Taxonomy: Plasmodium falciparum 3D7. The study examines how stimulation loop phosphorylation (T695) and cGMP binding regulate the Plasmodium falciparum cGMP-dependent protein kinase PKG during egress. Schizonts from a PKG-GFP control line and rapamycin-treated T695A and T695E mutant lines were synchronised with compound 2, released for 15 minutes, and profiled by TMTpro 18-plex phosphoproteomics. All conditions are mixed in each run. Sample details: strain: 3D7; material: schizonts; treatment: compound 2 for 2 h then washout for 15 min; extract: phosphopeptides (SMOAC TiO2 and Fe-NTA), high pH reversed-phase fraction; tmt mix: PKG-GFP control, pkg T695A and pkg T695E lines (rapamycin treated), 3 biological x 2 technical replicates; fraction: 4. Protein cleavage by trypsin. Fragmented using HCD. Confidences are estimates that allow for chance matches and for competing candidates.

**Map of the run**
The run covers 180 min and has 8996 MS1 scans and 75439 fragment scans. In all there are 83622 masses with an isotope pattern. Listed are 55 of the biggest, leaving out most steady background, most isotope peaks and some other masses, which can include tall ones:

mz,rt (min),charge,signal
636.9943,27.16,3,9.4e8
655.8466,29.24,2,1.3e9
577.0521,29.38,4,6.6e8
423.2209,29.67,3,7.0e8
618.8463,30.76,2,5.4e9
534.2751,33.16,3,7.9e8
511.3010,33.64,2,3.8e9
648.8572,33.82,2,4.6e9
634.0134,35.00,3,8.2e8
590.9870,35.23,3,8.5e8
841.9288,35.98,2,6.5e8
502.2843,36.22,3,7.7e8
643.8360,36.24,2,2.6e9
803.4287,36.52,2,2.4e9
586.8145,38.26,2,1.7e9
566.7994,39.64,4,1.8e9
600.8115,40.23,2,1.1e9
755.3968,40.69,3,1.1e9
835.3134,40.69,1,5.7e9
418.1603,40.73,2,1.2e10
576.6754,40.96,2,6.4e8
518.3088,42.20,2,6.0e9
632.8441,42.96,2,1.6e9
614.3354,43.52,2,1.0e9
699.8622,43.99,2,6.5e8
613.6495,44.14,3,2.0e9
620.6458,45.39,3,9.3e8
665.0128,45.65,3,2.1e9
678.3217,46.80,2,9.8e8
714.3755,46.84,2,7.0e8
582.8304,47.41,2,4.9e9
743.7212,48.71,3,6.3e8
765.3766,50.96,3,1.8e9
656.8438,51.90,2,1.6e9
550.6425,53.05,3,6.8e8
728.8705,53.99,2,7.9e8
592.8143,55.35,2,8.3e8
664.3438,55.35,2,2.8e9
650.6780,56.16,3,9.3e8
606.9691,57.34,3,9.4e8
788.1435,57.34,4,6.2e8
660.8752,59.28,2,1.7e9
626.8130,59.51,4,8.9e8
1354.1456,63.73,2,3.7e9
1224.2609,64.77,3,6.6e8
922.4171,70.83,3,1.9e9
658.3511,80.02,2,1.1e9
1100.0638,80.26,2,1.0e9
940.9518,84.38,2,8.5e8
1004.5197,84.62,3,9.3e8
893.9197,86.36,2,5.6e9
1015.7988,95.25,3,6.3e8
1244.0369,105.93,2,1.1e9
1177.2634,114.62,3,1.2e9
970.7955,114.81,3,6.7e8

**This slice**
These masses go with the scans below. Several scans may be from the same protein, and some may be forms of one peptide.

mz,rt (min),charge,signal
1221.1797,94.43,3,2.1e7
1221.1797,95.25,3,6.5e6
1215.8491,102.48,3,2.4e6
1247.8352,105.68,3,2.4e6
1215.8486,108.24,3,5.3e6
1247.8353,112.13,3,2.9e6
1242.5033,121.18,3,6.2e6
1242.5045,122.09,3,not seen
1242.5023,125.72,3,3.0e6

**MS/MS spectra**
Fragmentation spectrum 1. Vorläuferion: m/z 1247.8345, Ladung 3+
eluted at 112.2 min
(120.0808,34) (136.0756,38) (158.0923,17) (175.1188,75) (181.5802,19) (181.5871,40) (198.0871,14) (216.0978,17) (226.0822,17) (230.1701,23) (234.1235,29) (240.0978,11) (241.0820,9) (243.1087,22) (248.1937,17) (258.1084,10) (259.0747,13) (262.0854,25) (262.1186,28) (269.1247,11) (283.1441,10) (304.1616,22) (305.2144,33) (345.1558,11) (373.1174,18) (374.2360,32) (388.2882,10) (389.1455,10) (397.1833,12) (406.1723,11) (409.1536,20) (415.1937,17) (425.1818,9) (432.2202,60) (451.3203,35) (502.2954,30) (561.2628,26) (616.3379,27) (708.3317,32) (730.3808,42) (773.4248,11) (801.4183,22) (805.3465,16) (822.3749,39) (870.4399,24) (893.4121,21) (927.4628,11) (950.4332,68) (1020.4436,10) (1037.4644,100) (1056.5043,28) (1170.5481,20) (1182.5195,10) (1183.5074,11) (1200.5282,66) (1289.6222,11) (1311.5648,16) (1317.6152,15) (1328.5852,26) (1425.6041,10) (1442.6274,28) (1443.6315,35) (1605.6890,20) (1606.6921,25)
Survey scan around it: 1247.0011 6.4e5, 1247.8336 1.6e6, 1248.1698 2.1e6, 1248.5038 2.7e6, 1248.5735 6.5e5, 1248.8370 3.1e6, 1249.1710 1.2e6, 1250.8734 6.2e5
Best candidate: (tmtpro)-S(ph)QNNAS(ph)GENFSQM(ox)NFYNQYSGANFEQER
Confidence: 85%
Next best: (tmtpro)-S(ph)QNNASGENFS(ph)QM(ox)NFYNQYSGANFEQER, 15%
From: Inner membrane complex protein 1c, putative (PF3D7_1003600, Q8IK01)
Peaks accounted for under the best match: 1037.46 y9; 175.12 y1; 950.43 y8; 1200.53 y10; 432.22 y3; 730.38 b4-H3PO4; 822.37 y6; 136.08 imm Y; 1443.63 y12 13C; 120.08 imm F; 305.21 intact tag; 708.33 y5; 502.30 b2-H3PO4; 234.12 internal NF-CO; 1442.63 y12; 262.12 internal NF; 616.34 b3-H3PO4; 561.26 y4; 1328.59 y11; 262.09 internal M(ox)N; 1606.69 y13 13C; 304.16 y2; 801.42 b5-H3PO4; 243.11 internal QN; 893.41 y7; 1605.69 y13; 409.15 internal M(ox)NF; 158.09 y1-NH3; 216.10 internal SQ; 415.19 y3-NH3; 1311.56 y11-NH3; 805.35 y6-NH3; 198.09 internal SQ-H2O; 240.10 internal EQ-H2O; 1183.51 y10-NH3; 406.17 internal YNQ; 258.11 internal EQ; 1182.52 y10-H2O; 1020.44 y9-NH3; 1425.60 y12-NH3; 425.18 internal NFY

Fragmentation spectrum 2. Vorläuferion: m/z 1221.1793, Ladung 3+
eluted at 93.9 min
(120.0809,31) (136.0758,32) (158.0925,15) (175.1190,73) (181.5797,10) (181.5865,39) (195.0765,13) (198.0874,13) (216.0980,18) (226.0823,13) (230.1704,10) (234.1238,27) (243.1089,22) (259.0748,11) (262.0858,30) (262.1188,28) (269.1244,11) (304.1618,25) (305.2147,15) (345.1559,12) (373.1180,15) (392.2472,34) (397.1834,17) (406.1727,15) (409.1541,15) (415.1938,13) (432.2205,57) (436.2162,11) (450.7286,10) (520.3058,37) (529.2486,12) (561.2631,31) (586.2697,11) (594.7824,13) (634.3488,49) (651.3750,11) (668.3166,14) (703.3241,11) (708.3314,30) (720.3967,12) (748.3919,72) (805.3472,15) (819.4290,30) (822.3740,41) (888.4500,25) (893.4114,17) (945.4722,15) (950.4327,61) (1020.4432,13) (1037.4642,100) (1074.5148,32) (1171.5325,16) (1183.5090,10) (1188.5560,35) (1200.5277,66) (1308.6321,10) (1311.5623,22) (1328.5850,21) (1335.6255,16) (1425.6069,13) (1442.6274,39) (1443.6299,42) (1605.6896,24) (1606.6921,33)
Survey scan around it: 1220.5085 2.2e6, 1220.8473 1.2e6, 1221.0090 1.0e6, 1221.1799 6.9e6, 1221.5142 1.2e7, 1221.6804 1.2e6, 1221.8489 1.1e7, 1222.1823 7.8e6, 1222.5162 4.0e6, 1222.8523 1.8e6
Relative to scan 1, the neutral mass is about 79.97 Da lighter. The peaks in common include scan 1's y6, y7, y8, y9, y10, y11, y12 and y13.
Best candidate: (tmtpro)-SQNNAS(ph)GENFSQM(ox)NFYNQYSGANFEQER
Confidence: 99%
From: Inner membrane complex protein 1c, putative (PF3D7_1003600, Q8IK01)
Peaks accounted for: 1037.46 y9; 175.12 y1; 748.39 b4; 1200.53 y10; 950.43 y8; 432.22 y3; 634.35 b3; 1443.63 y12 13C; 822.37 y6; 1442.63 y12; 520.31 b2; 1188.56 b9-H3PO4; 392.25 b1; 1606.69 y13 13C; 1074.51 b8-H3PO4; 136.08 imm Y; 120.08 imm F; 561.26 y4; 708.33 y5; 819.43 b5; 262.09 internal M(ox)N; 262.12 internal NF; 234.12 internal NF-CO; 888.45 b6-H3PO4; 304.16 y2; 1605.69 y13; 243.11 internal QN; 1311.56 y11-NH3; 1328.59 y11; 216.10 internal SQ; 893.41 y7; 1335.63 b10-H3PO4; 406.17 internal YNQ; 409.15 internal M(ox)NF; 158.09 y1-NH3; 805.35 y6-NH3; 945.47 b7-H3PO4; 305.21 intact tag; 198.09 internal SQ-H2O; 1425.61 y12-NH3; 415.19 y3-NH3; 1020.44 y9-NH3; 720.40 a4; 1183.51 y10-NH3

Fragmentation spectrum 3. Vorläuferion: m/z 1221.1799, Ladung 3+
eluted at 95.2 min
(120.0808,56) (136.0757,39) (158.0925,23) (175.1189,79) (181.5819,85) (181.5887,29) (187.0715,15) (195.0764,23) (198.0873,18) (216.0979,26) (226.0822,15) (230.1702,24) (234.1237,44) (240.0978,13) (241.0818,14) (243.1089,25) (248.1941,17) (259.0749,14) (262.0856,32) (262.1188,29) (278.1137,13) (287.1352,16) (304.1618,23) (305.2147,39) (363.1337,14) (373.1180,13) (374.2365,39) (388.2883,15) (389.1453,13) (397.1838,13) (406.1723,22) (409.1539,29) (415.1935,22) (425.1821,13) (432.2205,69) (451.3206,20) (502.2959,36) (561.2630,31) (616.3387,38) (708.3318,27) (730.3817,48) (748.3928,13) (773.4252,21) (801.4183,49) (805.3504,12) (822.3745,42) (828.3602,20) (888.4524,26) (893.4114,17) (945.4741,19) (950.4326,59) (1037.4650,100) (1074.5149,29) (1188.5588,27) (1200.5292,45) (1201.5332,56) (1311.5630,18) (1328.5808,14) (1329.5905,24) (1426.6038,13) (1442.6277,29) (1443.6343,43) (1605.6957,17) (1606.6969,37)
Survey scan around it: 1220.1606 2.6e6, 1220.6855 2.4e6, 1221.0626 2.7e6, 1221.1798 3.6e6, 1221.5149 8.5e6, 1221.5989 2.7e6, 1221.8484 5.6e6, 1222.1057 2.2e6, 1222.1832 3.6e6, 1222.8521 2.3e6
Same precursor as scan 2. A modification may sit on another residue here, which would move the fragments between the two sites. Shared peaks include that scan's y6, y7, y8, y9, y10, y11, y12 and y13.
Best candidate: (tmtpro)-S(ph)QNNASGENFSQM(ox)NFYNQYSGANFEQER
Confidence: 99%
From: Inner membrane complex protein 1c, putative (PF3D7_1003600, Q8IK01)
Peaks accounted for: 1037.47 y9; 175.12 y1; 432.22 y3; 950.43 y8; 120.08 imm F; 1201.53 y10 13C; 801.42 b5-H3PO4; 730.38 b4-H3PO4; 1200.53 y10; 234.12 internal NF-CO; 1443.63 y12 13C; 822.37 y6; 136.08 imm Y; 305.21 intact tag; 616.34 b3-H3PO4; 502.30 b2-H3PO4; 262.09 internal M(ox)N; 561.26 y4; 1442.63 y12; 1074.51 b8-H3PO4; 262.12 internal NF; 409.15 internal M(ox)NF; 708.33 y5; 1188.56 b9-H3PO4; 216.10 internal SQ; 888.45 b6-H3PO4; 243.11 internal QN; 158.09 y1-NH3; 304.16 y2; 406.17 internal YNQ; 415.19 y3-NH3; 828.36 b4; 945.47 b7-H3PO4; 198.09 internal SQ-H2O; 1311.56 y11-NH3; 1605.70 y13; 893.41 y7; 287.14 y2-NH3; 187.07 internal GE; 363.13 internal SQM(ox); 1328.58 y11; 278.11 internal YN; 425.18 internal NFY; 805.35 y6-NH3

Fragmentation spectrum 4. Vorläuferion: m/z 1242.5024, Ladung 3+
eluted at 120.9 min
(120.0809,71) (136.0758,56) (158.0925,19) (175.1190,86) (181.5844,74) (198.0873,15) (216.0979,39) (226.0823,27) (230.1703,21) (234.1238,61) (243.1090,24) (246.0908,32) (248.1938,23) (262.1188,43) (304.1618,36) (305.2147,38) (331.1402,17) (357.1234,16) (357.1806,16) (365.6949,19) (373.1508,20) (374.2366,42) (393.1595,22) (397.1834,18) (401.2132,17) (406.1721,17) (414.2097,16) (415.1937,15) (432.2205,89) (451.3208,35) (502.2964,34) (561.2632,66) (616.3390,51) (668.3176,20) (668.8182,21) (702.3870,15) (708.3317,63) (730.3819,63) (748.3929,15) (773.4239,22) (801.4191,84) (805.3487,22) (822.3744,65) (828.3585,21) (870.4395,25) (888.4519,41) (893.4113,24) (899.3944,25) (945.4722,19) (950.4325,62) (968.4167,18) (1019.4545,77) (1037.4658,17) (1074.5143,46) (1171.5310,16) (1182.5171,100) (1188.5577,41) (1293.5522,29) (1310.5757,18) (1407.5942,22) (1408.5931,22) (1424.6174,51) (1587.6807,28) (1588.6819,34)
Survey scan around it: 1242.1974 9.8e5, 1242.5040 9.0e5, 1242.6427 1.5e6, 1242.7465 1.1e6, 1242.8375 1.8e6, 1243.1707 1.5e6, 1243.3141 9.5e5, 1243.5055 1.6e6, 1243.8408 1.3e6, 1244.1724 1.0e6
Relative to scan 1, this peptide measures about 16.00 Da lighter. The peaks in common include that scan's y1, y2, y3, y4, y5, y6, y7 and y8.
Best candidate: (tmtpro)-S(ph)QNNASGENFSQMNFYNQYS(ph)GANFEQER
Confidence: 99%
From: Inner membrane complex protein 1c, putative (PF3D7_1003600, Q8IK01)
Peaks accounted for: 1182.52 y10-H3PO4; 432.22 y3; 175.12 y1; 801.42 b5-H3PO4; 1019.45 y9-H3PO4; 120.08 imm F; 561.26 y4; 822.37 y6; 708.33 y5; 730.38 b4-H3PO4; 950.43 y8; 234.12 internal NF-CO; 136.08 imm Y; 1424.62 y12-H3PO4; 616.34 b3-H3PO4; 1074.51 b8-H3PO4; 262.12 internal NF; 888.45 b6-H3PO4; 1188.56 b9-H3PO4; 216.10 internal SQ; 305.21 intact tag; 304.16 y2; 1588.68 y13-H3PO4 13C; 502.30 b2-H3PO4; 246.09 internal MN; 1587.68 y13-H3PO4; 899.39 b5; 893.41 y7; 243.11 internal QN; 393.16 internal MNF; 805.35 y6-NH3; 828.36 b4; 158.09 y1-NH3; 945.47 b7-H3PO4; 968.42 b6-H2O; 1310.58 y11-H3PO4; 406.17 internal YNQ; 414.21 y3-H2O; 198.09 internal SQ-H2O; 415.19 y3-NH3

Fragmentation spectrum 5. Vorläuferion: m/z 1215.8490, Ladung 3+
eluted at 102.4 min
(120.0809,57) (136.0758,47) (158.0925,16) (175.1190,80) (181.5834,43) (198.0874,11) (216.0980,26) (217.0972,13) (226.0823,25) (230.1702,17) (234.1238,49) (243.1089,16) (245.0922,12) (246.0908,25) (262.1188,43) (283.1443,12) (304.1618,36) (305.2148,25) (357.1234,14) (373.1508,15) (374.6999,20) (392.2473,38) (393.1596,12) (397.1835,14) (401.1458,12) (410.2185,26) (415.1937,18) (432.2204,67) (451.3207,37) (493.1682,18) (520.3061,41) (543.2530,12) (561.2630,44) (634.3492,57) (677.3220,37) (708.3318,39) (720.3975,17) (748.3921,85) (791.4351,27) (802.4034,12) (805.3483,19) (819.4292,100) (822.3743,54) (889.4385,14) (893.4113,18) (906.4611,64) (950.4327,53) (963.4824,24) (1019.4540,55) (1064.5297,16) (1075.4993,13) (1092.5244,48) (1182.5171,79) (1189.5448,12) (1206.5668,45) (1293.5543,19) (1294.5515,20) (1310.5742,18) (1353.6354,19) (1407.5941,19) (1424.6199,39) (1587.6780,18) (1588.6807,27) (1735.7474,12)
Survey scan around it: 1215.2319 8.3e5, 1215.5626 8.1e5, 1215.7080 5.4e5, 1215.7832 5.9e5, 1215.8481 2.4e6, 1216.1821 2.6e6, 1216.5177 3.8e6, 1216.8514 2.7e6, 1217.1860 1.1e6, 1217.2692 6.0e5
Relative to scan 4, the neutral mass is about 79.96 Da lighter. The peaks in common include that scan's y1, y2, y3, y4, y5, y6, y7 and y8. Shifted by that mass: that scan's b4 to 748.39, b5 to 819.43.
Best candidate: (tmtpro)-SQNNASGENFSQMNFYNQYS(ph)GANFEQER
Confidence: 99%
From: Inner membrane complex protein 1c, putative (PF3D7_1003600, Q8IK01)
Peaks accounted for: 819.43 b5; 748.39 b4; 175.12 y1; 1182.52 y10-H3PO4; 432.22 y3; 906.46 b6; 634.35 b3; 120.08 imm F; 1019.45 y9-H3PO4; 822.37 y6; 950.43 y8; 234.12 internal NF-CO; 1092.52 b8; 136.08 imm Y; 1206.57 b9; 561.26 y4; 262.12 internal NF; 520.31 b2; 708.33 y5; 1424.62 y12-H3PO4; 392.25 b1; 304.16 y2; 791.44 a5; 1588.68 y13-H3PO4 13C; 216.10 internal SQ; 246.09 internal MN; 305.21 intact tag; 963.48 b7; 805.35 y6-NH3; 1353.64 b10; 1310.57 y11-H3PO4; 1587.68 y13-H3PO4; 893.41 y7; 415.19 y3-NH3; 720.40 a4; 158.09 y1-NH3; 1064.53 a8; 243.11 internal QN; 889.44 b6-NH3; 1075.50 b8-NH3; 393.16 internal MNF; 802.40 b5-NH3; 1189.54 b9-NH3; 543.25 y4-H2O; 198.09 internal SQ-H2O

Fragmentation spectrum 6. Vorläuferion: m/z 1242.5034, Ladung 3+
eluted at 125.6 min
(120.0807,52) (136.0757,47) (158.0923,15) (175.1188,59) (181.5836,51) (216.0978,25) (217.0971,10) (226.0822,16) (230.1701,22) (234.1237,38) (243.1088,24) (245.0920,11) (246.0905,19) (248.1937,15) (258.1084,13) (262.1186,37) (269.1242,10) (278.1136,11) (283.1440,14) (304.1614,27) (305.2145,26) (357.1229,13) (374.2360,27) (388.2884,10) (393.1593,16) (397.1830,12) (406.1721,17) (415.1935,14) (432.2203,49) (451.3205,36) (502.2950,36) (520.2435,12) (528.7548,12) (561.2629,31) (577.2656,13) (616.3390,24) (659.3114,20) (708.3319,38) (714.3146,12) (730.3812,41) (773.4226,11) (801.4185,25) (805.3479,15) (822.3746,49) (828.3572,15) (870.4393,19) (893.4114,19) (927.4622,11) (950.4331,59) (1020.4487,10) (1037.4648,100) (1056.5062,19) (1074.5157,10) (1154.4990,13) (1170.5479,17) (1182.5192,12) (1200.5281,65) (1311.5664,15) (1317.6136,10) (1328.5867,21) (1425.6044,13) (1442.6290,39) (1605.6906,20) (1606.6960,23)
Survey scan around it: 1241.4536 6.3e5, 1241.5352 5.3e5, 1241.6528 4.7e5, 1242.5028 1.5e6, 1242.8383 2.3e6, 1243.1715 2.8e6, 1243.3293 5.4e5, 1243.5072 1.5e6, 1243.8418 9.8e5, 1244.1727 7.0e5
Same precursor as scan 4, but 5 min later. A modification may sit on another residue here, which would move the fragments between the two sites. The peaks in common include that scan's y1, y2, y3, y4, y5, y6, y7 and y8.
Best candidate: (tmtpro)-S(ph)QNNAS(ph)GENFSQMNFYNQYSGANFEQER
Confidence: 75%
Next best: (tmtpro)-S(ph)QNNASGENFS(ph)QMNFYNQYSGANFEQER, 20%
From: Inner membrane complex protein 1c, putative (PF3D7_1003600, Q8IK01)
Peaks accounted for under the best match: 1037.46 y9; 1200.53 y10; 175.12 y1; 950.43 y8; 120.08 imm F; 432.22 y3; 822.37 y6; 136.08 imm Y; 730.38 b4-H3PO4; 1442.63 y12; 234.12 internal NF-CO; 708.33 y5; 262.12 internal NF; 502.30 b2-H3PO4; 561.26 y4; 304.16 y2; 305.21 intact tag; 801.42 b5-H3PO4; 216.10 internal SQ; 243.11 internal QN; 616.34 b3-H3PO4; 1606.70 y13 13C; 1328.59 y11; 1605.69 y13; 246.09 internal MN; 893.41 y7; 406.17 internal YNQ; 393.16 internal MNF; 1311.57 y11-NH3; 828.36 b4; 158.09 y1-NH3; 805.35 y6-NH3; 415.19 y3-NH3; 1425.60 y12-NH3; 258.11 internal EQ; 714.31 b3; 1182.52 y10-H2O; 278.11 internal YN

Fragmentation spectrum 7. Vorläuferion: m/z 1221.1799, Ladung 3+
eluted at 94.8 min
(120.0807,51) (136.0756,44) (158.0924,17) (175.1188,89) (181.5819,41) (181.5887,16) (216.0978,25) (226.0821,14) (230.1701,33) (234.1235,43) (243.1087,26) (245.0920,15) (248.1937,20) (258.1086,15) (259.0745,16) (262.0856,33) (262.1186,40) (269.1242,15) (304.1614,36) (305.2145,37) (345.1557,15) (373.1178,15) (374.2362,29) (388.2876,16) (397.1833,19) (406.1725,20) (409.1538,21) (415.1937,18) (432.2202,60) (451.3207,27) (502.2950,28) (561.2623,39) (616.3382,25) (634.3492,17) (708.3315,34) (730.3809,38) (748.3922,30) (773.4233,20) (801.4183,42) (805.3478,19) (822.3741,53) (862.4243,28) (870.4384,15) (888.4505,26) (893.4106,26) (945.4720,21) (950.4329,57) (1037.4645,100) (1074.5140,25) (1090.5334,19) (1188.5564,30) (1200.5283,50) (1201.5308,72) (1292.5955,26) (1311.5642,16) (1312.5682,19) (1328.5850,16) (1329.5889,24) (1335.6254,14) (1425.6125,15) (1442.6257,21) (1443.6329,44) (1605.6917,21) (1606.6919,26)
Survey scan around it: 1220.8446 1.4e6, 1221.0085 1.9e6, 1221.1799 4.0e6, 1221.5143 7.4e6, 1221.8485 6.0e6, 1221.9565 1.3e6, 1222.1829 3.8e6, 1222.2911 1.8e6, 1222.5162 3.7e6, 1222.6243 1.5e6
The same precursor as scan 3 and at about the same time. The peaks in common include scan 3's y6, y7, y8, y9, y10, y11, y12 and y13.
Best candidate: (tmtpro)-S(ph)QNNASGENFSQM(ox)NFYNQYSGANFEQER
Confidence: 98%
From: Inner membrane complex protein 1c, putative (PF3D7_1003600, Q8IK01)
Peaks accounted for: 1037.46 y9; 175.12 y1; 1201.53 y10 13C; 432.22 y3; 950.43 y8; 822.37 y6; 120.08 imm F; 1200.53 y10; 136.08 imm Y; 234.12 internal NF-CO; 801.42 b5-H3PO4; 262.12 internal NF; 561.26 y4; 730.38 b4-H3PO4; 305.21 intact tag; 304.16 y2; 708.33 y5; 262.09 internal M(ox)N; 1188.56 b9-H3PO4; 502.30 b2-H3PO4; 888.45 b6-H3PO4; 243.11 internal QN; 1606.69 y13 13C; 893.41 y7; 616.34 b3-H3PO4; 1074.51 b8-H3PO4; 216.10 internal SQ; 1329.59 y11 13C; 409.15 internal M(ox)NF; 1605.69 y13; 1442.63 y12; 945.47 b7-H3PO4; 406.17 internal YNQ; 1312.57 y11-NH3 13C; 805.35 y6-NH3; 415.19 y3-NH3; 158.09 y1-NH3; 1328.59 y11; 1311.56 y11-NH3; 1425.61 y12-NH3; 258.11 internal EQ; 1335.63 b10-H3PO4

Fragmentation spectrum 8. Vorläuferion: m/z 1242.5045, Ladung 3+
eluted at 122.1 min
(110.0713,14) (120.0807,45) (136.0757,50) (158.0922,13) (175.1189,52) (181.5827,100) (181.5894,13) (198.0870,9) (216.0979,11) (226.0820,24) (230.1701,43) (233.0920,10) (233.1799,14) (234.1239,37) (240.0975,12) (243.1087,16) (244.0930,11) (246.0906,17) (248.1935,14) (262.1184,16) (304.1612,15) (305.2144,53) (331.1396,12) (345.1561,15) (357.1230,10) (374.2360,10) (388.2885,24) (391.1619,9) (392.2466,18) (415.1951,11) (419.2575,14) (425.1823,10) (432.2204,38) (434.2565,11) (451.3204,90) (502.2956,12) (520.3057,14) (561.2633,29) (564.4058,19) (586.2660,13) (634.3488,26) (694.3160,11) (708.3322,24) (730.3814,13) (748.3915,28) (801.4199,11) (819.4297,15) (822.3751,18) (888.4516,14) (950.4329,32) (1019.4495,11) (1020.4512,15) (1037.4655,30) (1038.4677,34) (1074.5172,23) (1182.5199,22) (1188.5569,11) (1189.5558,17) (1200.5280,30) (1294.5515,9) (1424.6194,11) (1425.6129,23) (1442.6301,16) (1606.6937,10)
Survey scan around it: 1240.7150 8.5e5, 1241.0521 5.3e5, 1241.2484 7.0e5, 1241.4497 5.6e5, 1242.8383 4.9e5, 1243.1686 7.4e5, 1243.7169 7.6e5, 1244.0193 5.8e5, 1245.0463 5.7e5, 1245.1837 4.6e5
The same precursor as scan 4. A modification may sit on another residue here, which would move the fragments between the two sites. The peaks in common include scan 4's y1, y2, y3, y4, y5, y6 and y8.
Best candidate: (tmtpro)-SQNNAS(ph)GENFS(ph)QMNFYNQYSGANFEQER
Confidence: 70%
Next best: (tmtpro)-SQNNAS(ph)GENFSQMNFY(ph)NQYSGANFEQER, 30%
From: Inner membrane complex protein 1c, putative (PF3D7_1003600, Q8IK01)
Peaks accounted for under the best match: 305.21 intact tag; 175.12 y1; 136.08 imm Y; 120.08 imm F; 432.22 y3; 234.12 internal NF-CO; 1038.47 y9 13C; 950.43 y8; 1200.53 y10; 1037.47 y9; 561.26 y4; 748.39 b4; 634.35 b3; 708.33 y5; 226.08 internal EN-H2O; 1425.61 y12-NH3; 1074.52 b8-H3PO4; 1182.52 y10-H2O; 822.38 y6; 392.25 b1; 246.09 internal MN; 1442.63 y12; 243.11 internal QN; 262.12 internal NF; 304.16 y2; 819.43 b5; 888.45 b6-H3PO4; 520.31 b2; 158.09 y1-NH3; 730.38 b4-H2O; 502.30 b2-H2O; 801.42 b5-H2O; 415.20 y3-NH3; 1188.56 b9-H3PO4; 1424.62 y12-H2O; 1019.45 y9-H2O; 244.09 internal EN; 216.10 internal SGA; 425.18 internal NFY; 198.09 internal SGA-H2O; 391.16 internal ENF

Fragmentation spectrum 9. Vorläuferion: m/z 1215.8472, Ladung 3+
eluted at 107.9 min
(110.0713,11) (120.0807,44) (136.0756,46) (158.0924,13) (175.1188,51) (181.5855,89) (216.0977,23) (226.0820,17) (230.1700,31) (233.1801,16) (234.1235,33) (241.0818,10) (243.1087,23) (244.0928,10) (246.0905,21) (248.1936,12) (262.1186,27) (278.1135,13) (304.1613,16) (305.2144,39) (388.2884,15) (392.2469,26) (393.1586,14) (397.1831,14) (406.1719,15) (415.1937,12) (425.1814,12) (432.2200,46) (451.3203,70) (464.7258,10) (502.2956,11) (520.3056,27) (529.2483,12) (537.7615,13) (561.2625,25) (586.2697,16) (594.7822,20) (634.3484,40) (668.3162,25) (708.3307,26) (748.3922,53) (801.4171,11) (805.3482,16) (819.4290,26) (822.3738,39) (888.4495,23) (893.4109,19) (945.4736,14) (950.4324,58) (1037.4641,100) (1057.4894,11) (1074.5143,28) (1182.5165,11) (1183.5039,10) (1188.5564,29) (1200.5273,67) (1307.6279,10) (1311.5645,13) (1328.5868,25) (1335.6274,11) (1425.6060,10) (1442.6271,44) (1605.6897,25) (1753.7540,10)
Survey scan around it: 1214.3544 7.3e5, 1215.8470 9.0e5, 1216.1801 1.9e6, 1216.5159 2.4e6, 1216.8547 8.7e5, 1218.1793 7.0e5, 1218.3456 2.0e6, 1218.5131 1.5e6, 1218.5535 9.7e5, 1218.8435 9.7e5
Same precursor as scan 5, but 5 min later. A modification may sit on another residue here, which would move the fragments between the two sites. Recurring here: scan 5's y1, y2, y3, y4, y5, y6, y7 and y8.
Best candidate: (tmtpro)-SQNNAS(ph)GENFSQMNFYNQYSGANFEQER
Confidence: 99%
From: Inner membrane complex protein 1c, putative (PF3D7_1003600, Q8IK01)
Peaks accounted for: 1037.46 y9; 1200.53 y10; 950.43 y8; 748.39 b4; 175.12 y1; 136.08 imm Y; 432.22 y3; 1442.63 y12; 120.08 imm F; 634.35 b3; 305.21 intact tag; 822.37 y6; 234.12 internal NF-CO; 1188.56 b9-H3PO4; 1074.51 b8-H3PO4; 520.31 b2; 262.12 internal NF; 392.25 b1; 708.33 y5; 819.43 b5; 1328.59 y11; 561.26 y4; 1605.69 y13; 216.10 internal SQ; 243.11 internal QN; 888.45 b6-H3PO4; 246.09 internal MN; 893.41 y7; 226.08 internal EN-H2O; 304.16 y2; 805.35 y6-NH3; 406.17 internal YNQ; 945.47 b7-H3PO4; 393.16 internal MNF; 158.09 y1-NH3; 1311.56 y11-NH3; 278.11 internal YN; 415.19 y3-NH3; 425.18 internal NFY; 1182.52 y10-H2O; 801.42 b5-H2O; 1335.63 b10-H3PO4; 502.30 b2-H2O; 1183.50 y10-NH3; 244.09 internal EN; 1425.61 y12-NH3

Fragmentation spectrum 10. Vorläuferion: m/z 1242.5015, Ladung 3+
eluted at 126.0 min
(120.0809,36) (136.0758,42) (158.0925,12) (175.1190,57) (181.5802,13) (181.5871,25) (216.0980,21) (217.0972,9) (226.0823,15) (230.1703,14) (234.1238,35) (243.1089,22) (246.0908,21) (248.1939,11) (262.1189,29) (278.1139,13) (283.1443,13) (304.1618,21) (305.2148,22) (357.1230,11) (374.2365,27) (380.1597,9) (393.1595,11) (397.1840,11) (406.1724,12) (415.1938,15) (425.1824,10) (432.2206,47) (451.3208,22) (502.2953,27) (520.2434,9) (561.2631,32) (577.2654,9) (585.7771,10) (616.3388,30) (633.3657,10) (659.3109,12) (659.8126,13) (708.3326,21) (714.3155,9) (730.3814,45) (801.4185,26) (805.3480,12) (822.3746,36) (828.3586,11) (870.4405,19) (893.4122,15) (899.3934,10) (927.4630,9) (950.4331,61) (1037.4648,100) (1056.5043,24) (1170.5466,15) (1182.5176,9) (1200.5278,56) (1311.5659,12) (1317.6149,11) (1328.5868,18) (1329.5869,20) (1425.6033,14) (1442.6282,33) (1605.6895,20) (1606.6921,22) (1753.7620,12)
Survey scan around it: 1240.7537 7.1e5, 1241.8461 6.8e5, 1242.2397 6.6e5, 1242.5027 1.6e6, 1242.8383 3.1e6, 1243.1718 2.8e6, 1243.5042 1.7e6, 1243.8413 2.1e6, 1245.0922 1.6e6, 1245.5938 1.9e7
Same precursor as scan 4, but 5 min later. A modification may sit on another residue here, which would move the fragments between the two sites. The peaks in common include scan 4's y1, y2, y3, y4, y5, y6, y7 and y8.
Best candidate: (tmtpro)-S(ph)QNNAS(ph)GENFSQMNFYNQYSGANFEQER
Confidence: 85%
Next best: (tmtpro)-S(ph)QNNASGENFS(ph)QMNFYNQYSGANFEQER, 10%
From: Inner membrane complex protein 1c, putative (PF3D7_1003600, Q8IK01)
Peaks accounted for under the best match: 1037.46 y9; 950.43 y8; 175.12 y1; 1200.53 y10; 432.22 y3; 730.38 b4-H3PO4; 136.08 imm Y; 822.37 y6; 120.08 imm F; 234.12 internal NF-CO; 1442.63 y12; 561.26 y4; 616.34 b3-H3PO4; 262.12 internal NF; 502.30 b2-H3PO4; 801.42 b5-H3PO4; 243.11 internal QN; 1606.69 y13 13C; 305.21 intact tag; 246.09 internal MN; 708.33 y5; 216.10 internal SQ; 304.16 y2; 1605.69 y13; 1329.59 y11 13C; 1328.59 y11; 893.41 y7; 415.19 y3-NH3; 1425.60 y12-NH3; 278.11 internal YN; 1311.57 y11-NH3; 158.09 y1-NH3; 406.17 internal YNQ; 805.35 y6-NH3; 828.36 b4; 393.16 internal MNF; 425.18 internal NFY; 899.39 b5; 714.32 b3; 1182.52 y10-H2O

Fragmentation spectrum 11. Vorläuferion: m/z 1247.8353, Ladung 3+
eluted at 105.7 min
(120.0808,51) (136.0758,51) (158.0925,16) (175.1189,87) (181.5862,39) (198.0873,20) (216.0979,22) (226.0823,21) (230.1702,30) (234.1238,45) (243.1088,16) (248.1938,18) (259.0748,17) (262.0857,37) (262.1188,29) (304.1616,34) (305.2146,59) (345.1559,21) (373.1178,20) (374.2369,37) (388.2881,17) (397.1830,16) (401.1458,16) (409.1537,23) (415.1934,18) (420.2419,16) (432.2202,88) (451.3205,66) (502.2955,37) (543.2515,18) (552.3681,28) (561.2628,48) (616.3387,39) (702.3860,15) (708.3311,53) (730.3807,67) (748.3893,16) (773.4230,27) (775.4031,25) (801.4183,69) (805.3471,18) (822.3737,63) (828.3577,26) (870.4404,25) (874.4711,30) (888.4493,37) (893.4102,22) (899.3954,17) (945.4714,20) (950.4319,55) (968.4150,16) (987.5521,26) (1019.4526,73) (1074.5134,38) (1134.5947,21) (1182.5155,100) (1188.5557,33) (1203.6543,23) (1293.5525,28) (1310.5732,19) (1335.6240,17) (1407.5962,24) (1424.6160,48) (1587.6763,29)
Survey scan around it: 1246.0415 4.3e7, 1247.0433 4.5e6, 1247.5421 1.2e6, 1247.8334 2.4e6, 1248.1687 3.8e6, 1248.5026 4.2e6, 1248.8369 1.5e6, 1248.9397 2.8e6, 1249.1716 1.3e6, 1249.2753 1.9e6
The same precursor as scan 1, but 7 min earlier. A modification may sit on another residue here, which would move the fragments between the two sites. The peaks in common include that scan's y1, y2, y3, y4, y5, y6, y7 and y8.
Best candidate: (tmtpro)-S(ph)QNNASGENFSQM(ox)NFYNQYS(ph)GANFEQER
Confidence: 99%
From: Inner membrane complex protein 1c, putative (PF3D7_1003600, Q8IK01)
Peaks accounted for: 1182.52 y10-H3PO4; 432.22 y3; 175.12 y1; 1019.45 y9-H3PO4; 801.42 b5-H3PO4; 730.38 b4-H3PO4; 822.37 y6; 305.21 intact tag; 950.43 y8; 708.33 y5; 136.08 imm Y; 120.08 imm F; 1424.62 y12-H3PO4; 561.26 y4; 234.12 internal NF-CO; 616.34 b3-H3PO4; 1074.51 b8-H3PO4; 502.30 b2-H3PO4; 888.45 b6-H3PO4; 262.09 internal M(ox)N; 304.16 y2; 1188.56 b9-H3PO4; 262.12 internal NF; 1587.68 y13-H3PO4; 828.36 b4; 409.15 internal M(ox)NF; 216.10 internal SQ; 893.41 y7; 198.09 internal SQ-H2O; 945.47 b7-H3PO4; 1310.57 y11-H3PO4; 415.19 y3-NH3; 543.25 y4-H2O; 805.35 y6-NH3; 899.40 b5; 1335.62 b10-H3PO4; 968.42 b6-H2O; 243.11 internal QN; 158.09 y1-NH3

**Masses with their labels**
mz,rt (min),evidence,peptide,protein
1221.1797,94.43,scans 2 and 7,(tmtpro)-SQNNAS(ph)GENFSQM(ox)NFYNQYSGANFEQER,"Inner membrane complex protein 1c, putative (Q8IK01)"
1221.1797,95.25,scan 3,(tmtpro)-S(ph)QNNASGENFSQM(ox)NFYNQYSGANFEQER,"Inner membrane complex protein 1c, putative (Q8IK01)"
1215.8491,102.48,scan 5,(tmtpro)-SQNNASGENFSQMNFYNQYS(ph)GANFEQER,"Inner membrane complex protein 1c, putative (Q8IK01)"
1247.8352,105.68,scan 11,(tmtpro)-S(ph)QNNASGENFSQM(ox)NFYNQYS(ph)GANFEQER,"Inner membrane complex protein 1c, putative (Q8IK01)"
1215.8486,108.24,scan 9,(tmtpro)-SQNNAS(ph)GENFSQMNFYNQYSGANFEQER,"Inner membrane complex protein 1c, putative (Q8IK01)"
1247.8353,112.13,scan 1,(tmtpro)-S(ph)QNNAS(ph)GENFSQM(ox)NFYNQYSGANFEQER (site uncertain),"Inner membrane complex protein 1c, putative (Q8IK01)"
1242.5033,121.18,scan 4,(tmtpro)-S(ph)QNNASGENFSQMNFYNQYS(ph)GANFEQER,"Inner membrane complex protein 1c, putative (Q8IK01)"
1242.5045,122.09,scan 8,(tmtpro)-SQNNAS(ph)GENFS(ph)QMNFYNQYSGANFEQER (site uncertain),"Inner membrane complex protein 1c, putative (Q8IK01)"
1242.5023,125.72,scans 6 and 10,(tmtpro)-S(ph)QNNAS(ph)GENFSQMNFYNQYSGANFEQER (site uncertain),"Inner membrane complex protein 1c, putative (Q8IK01)"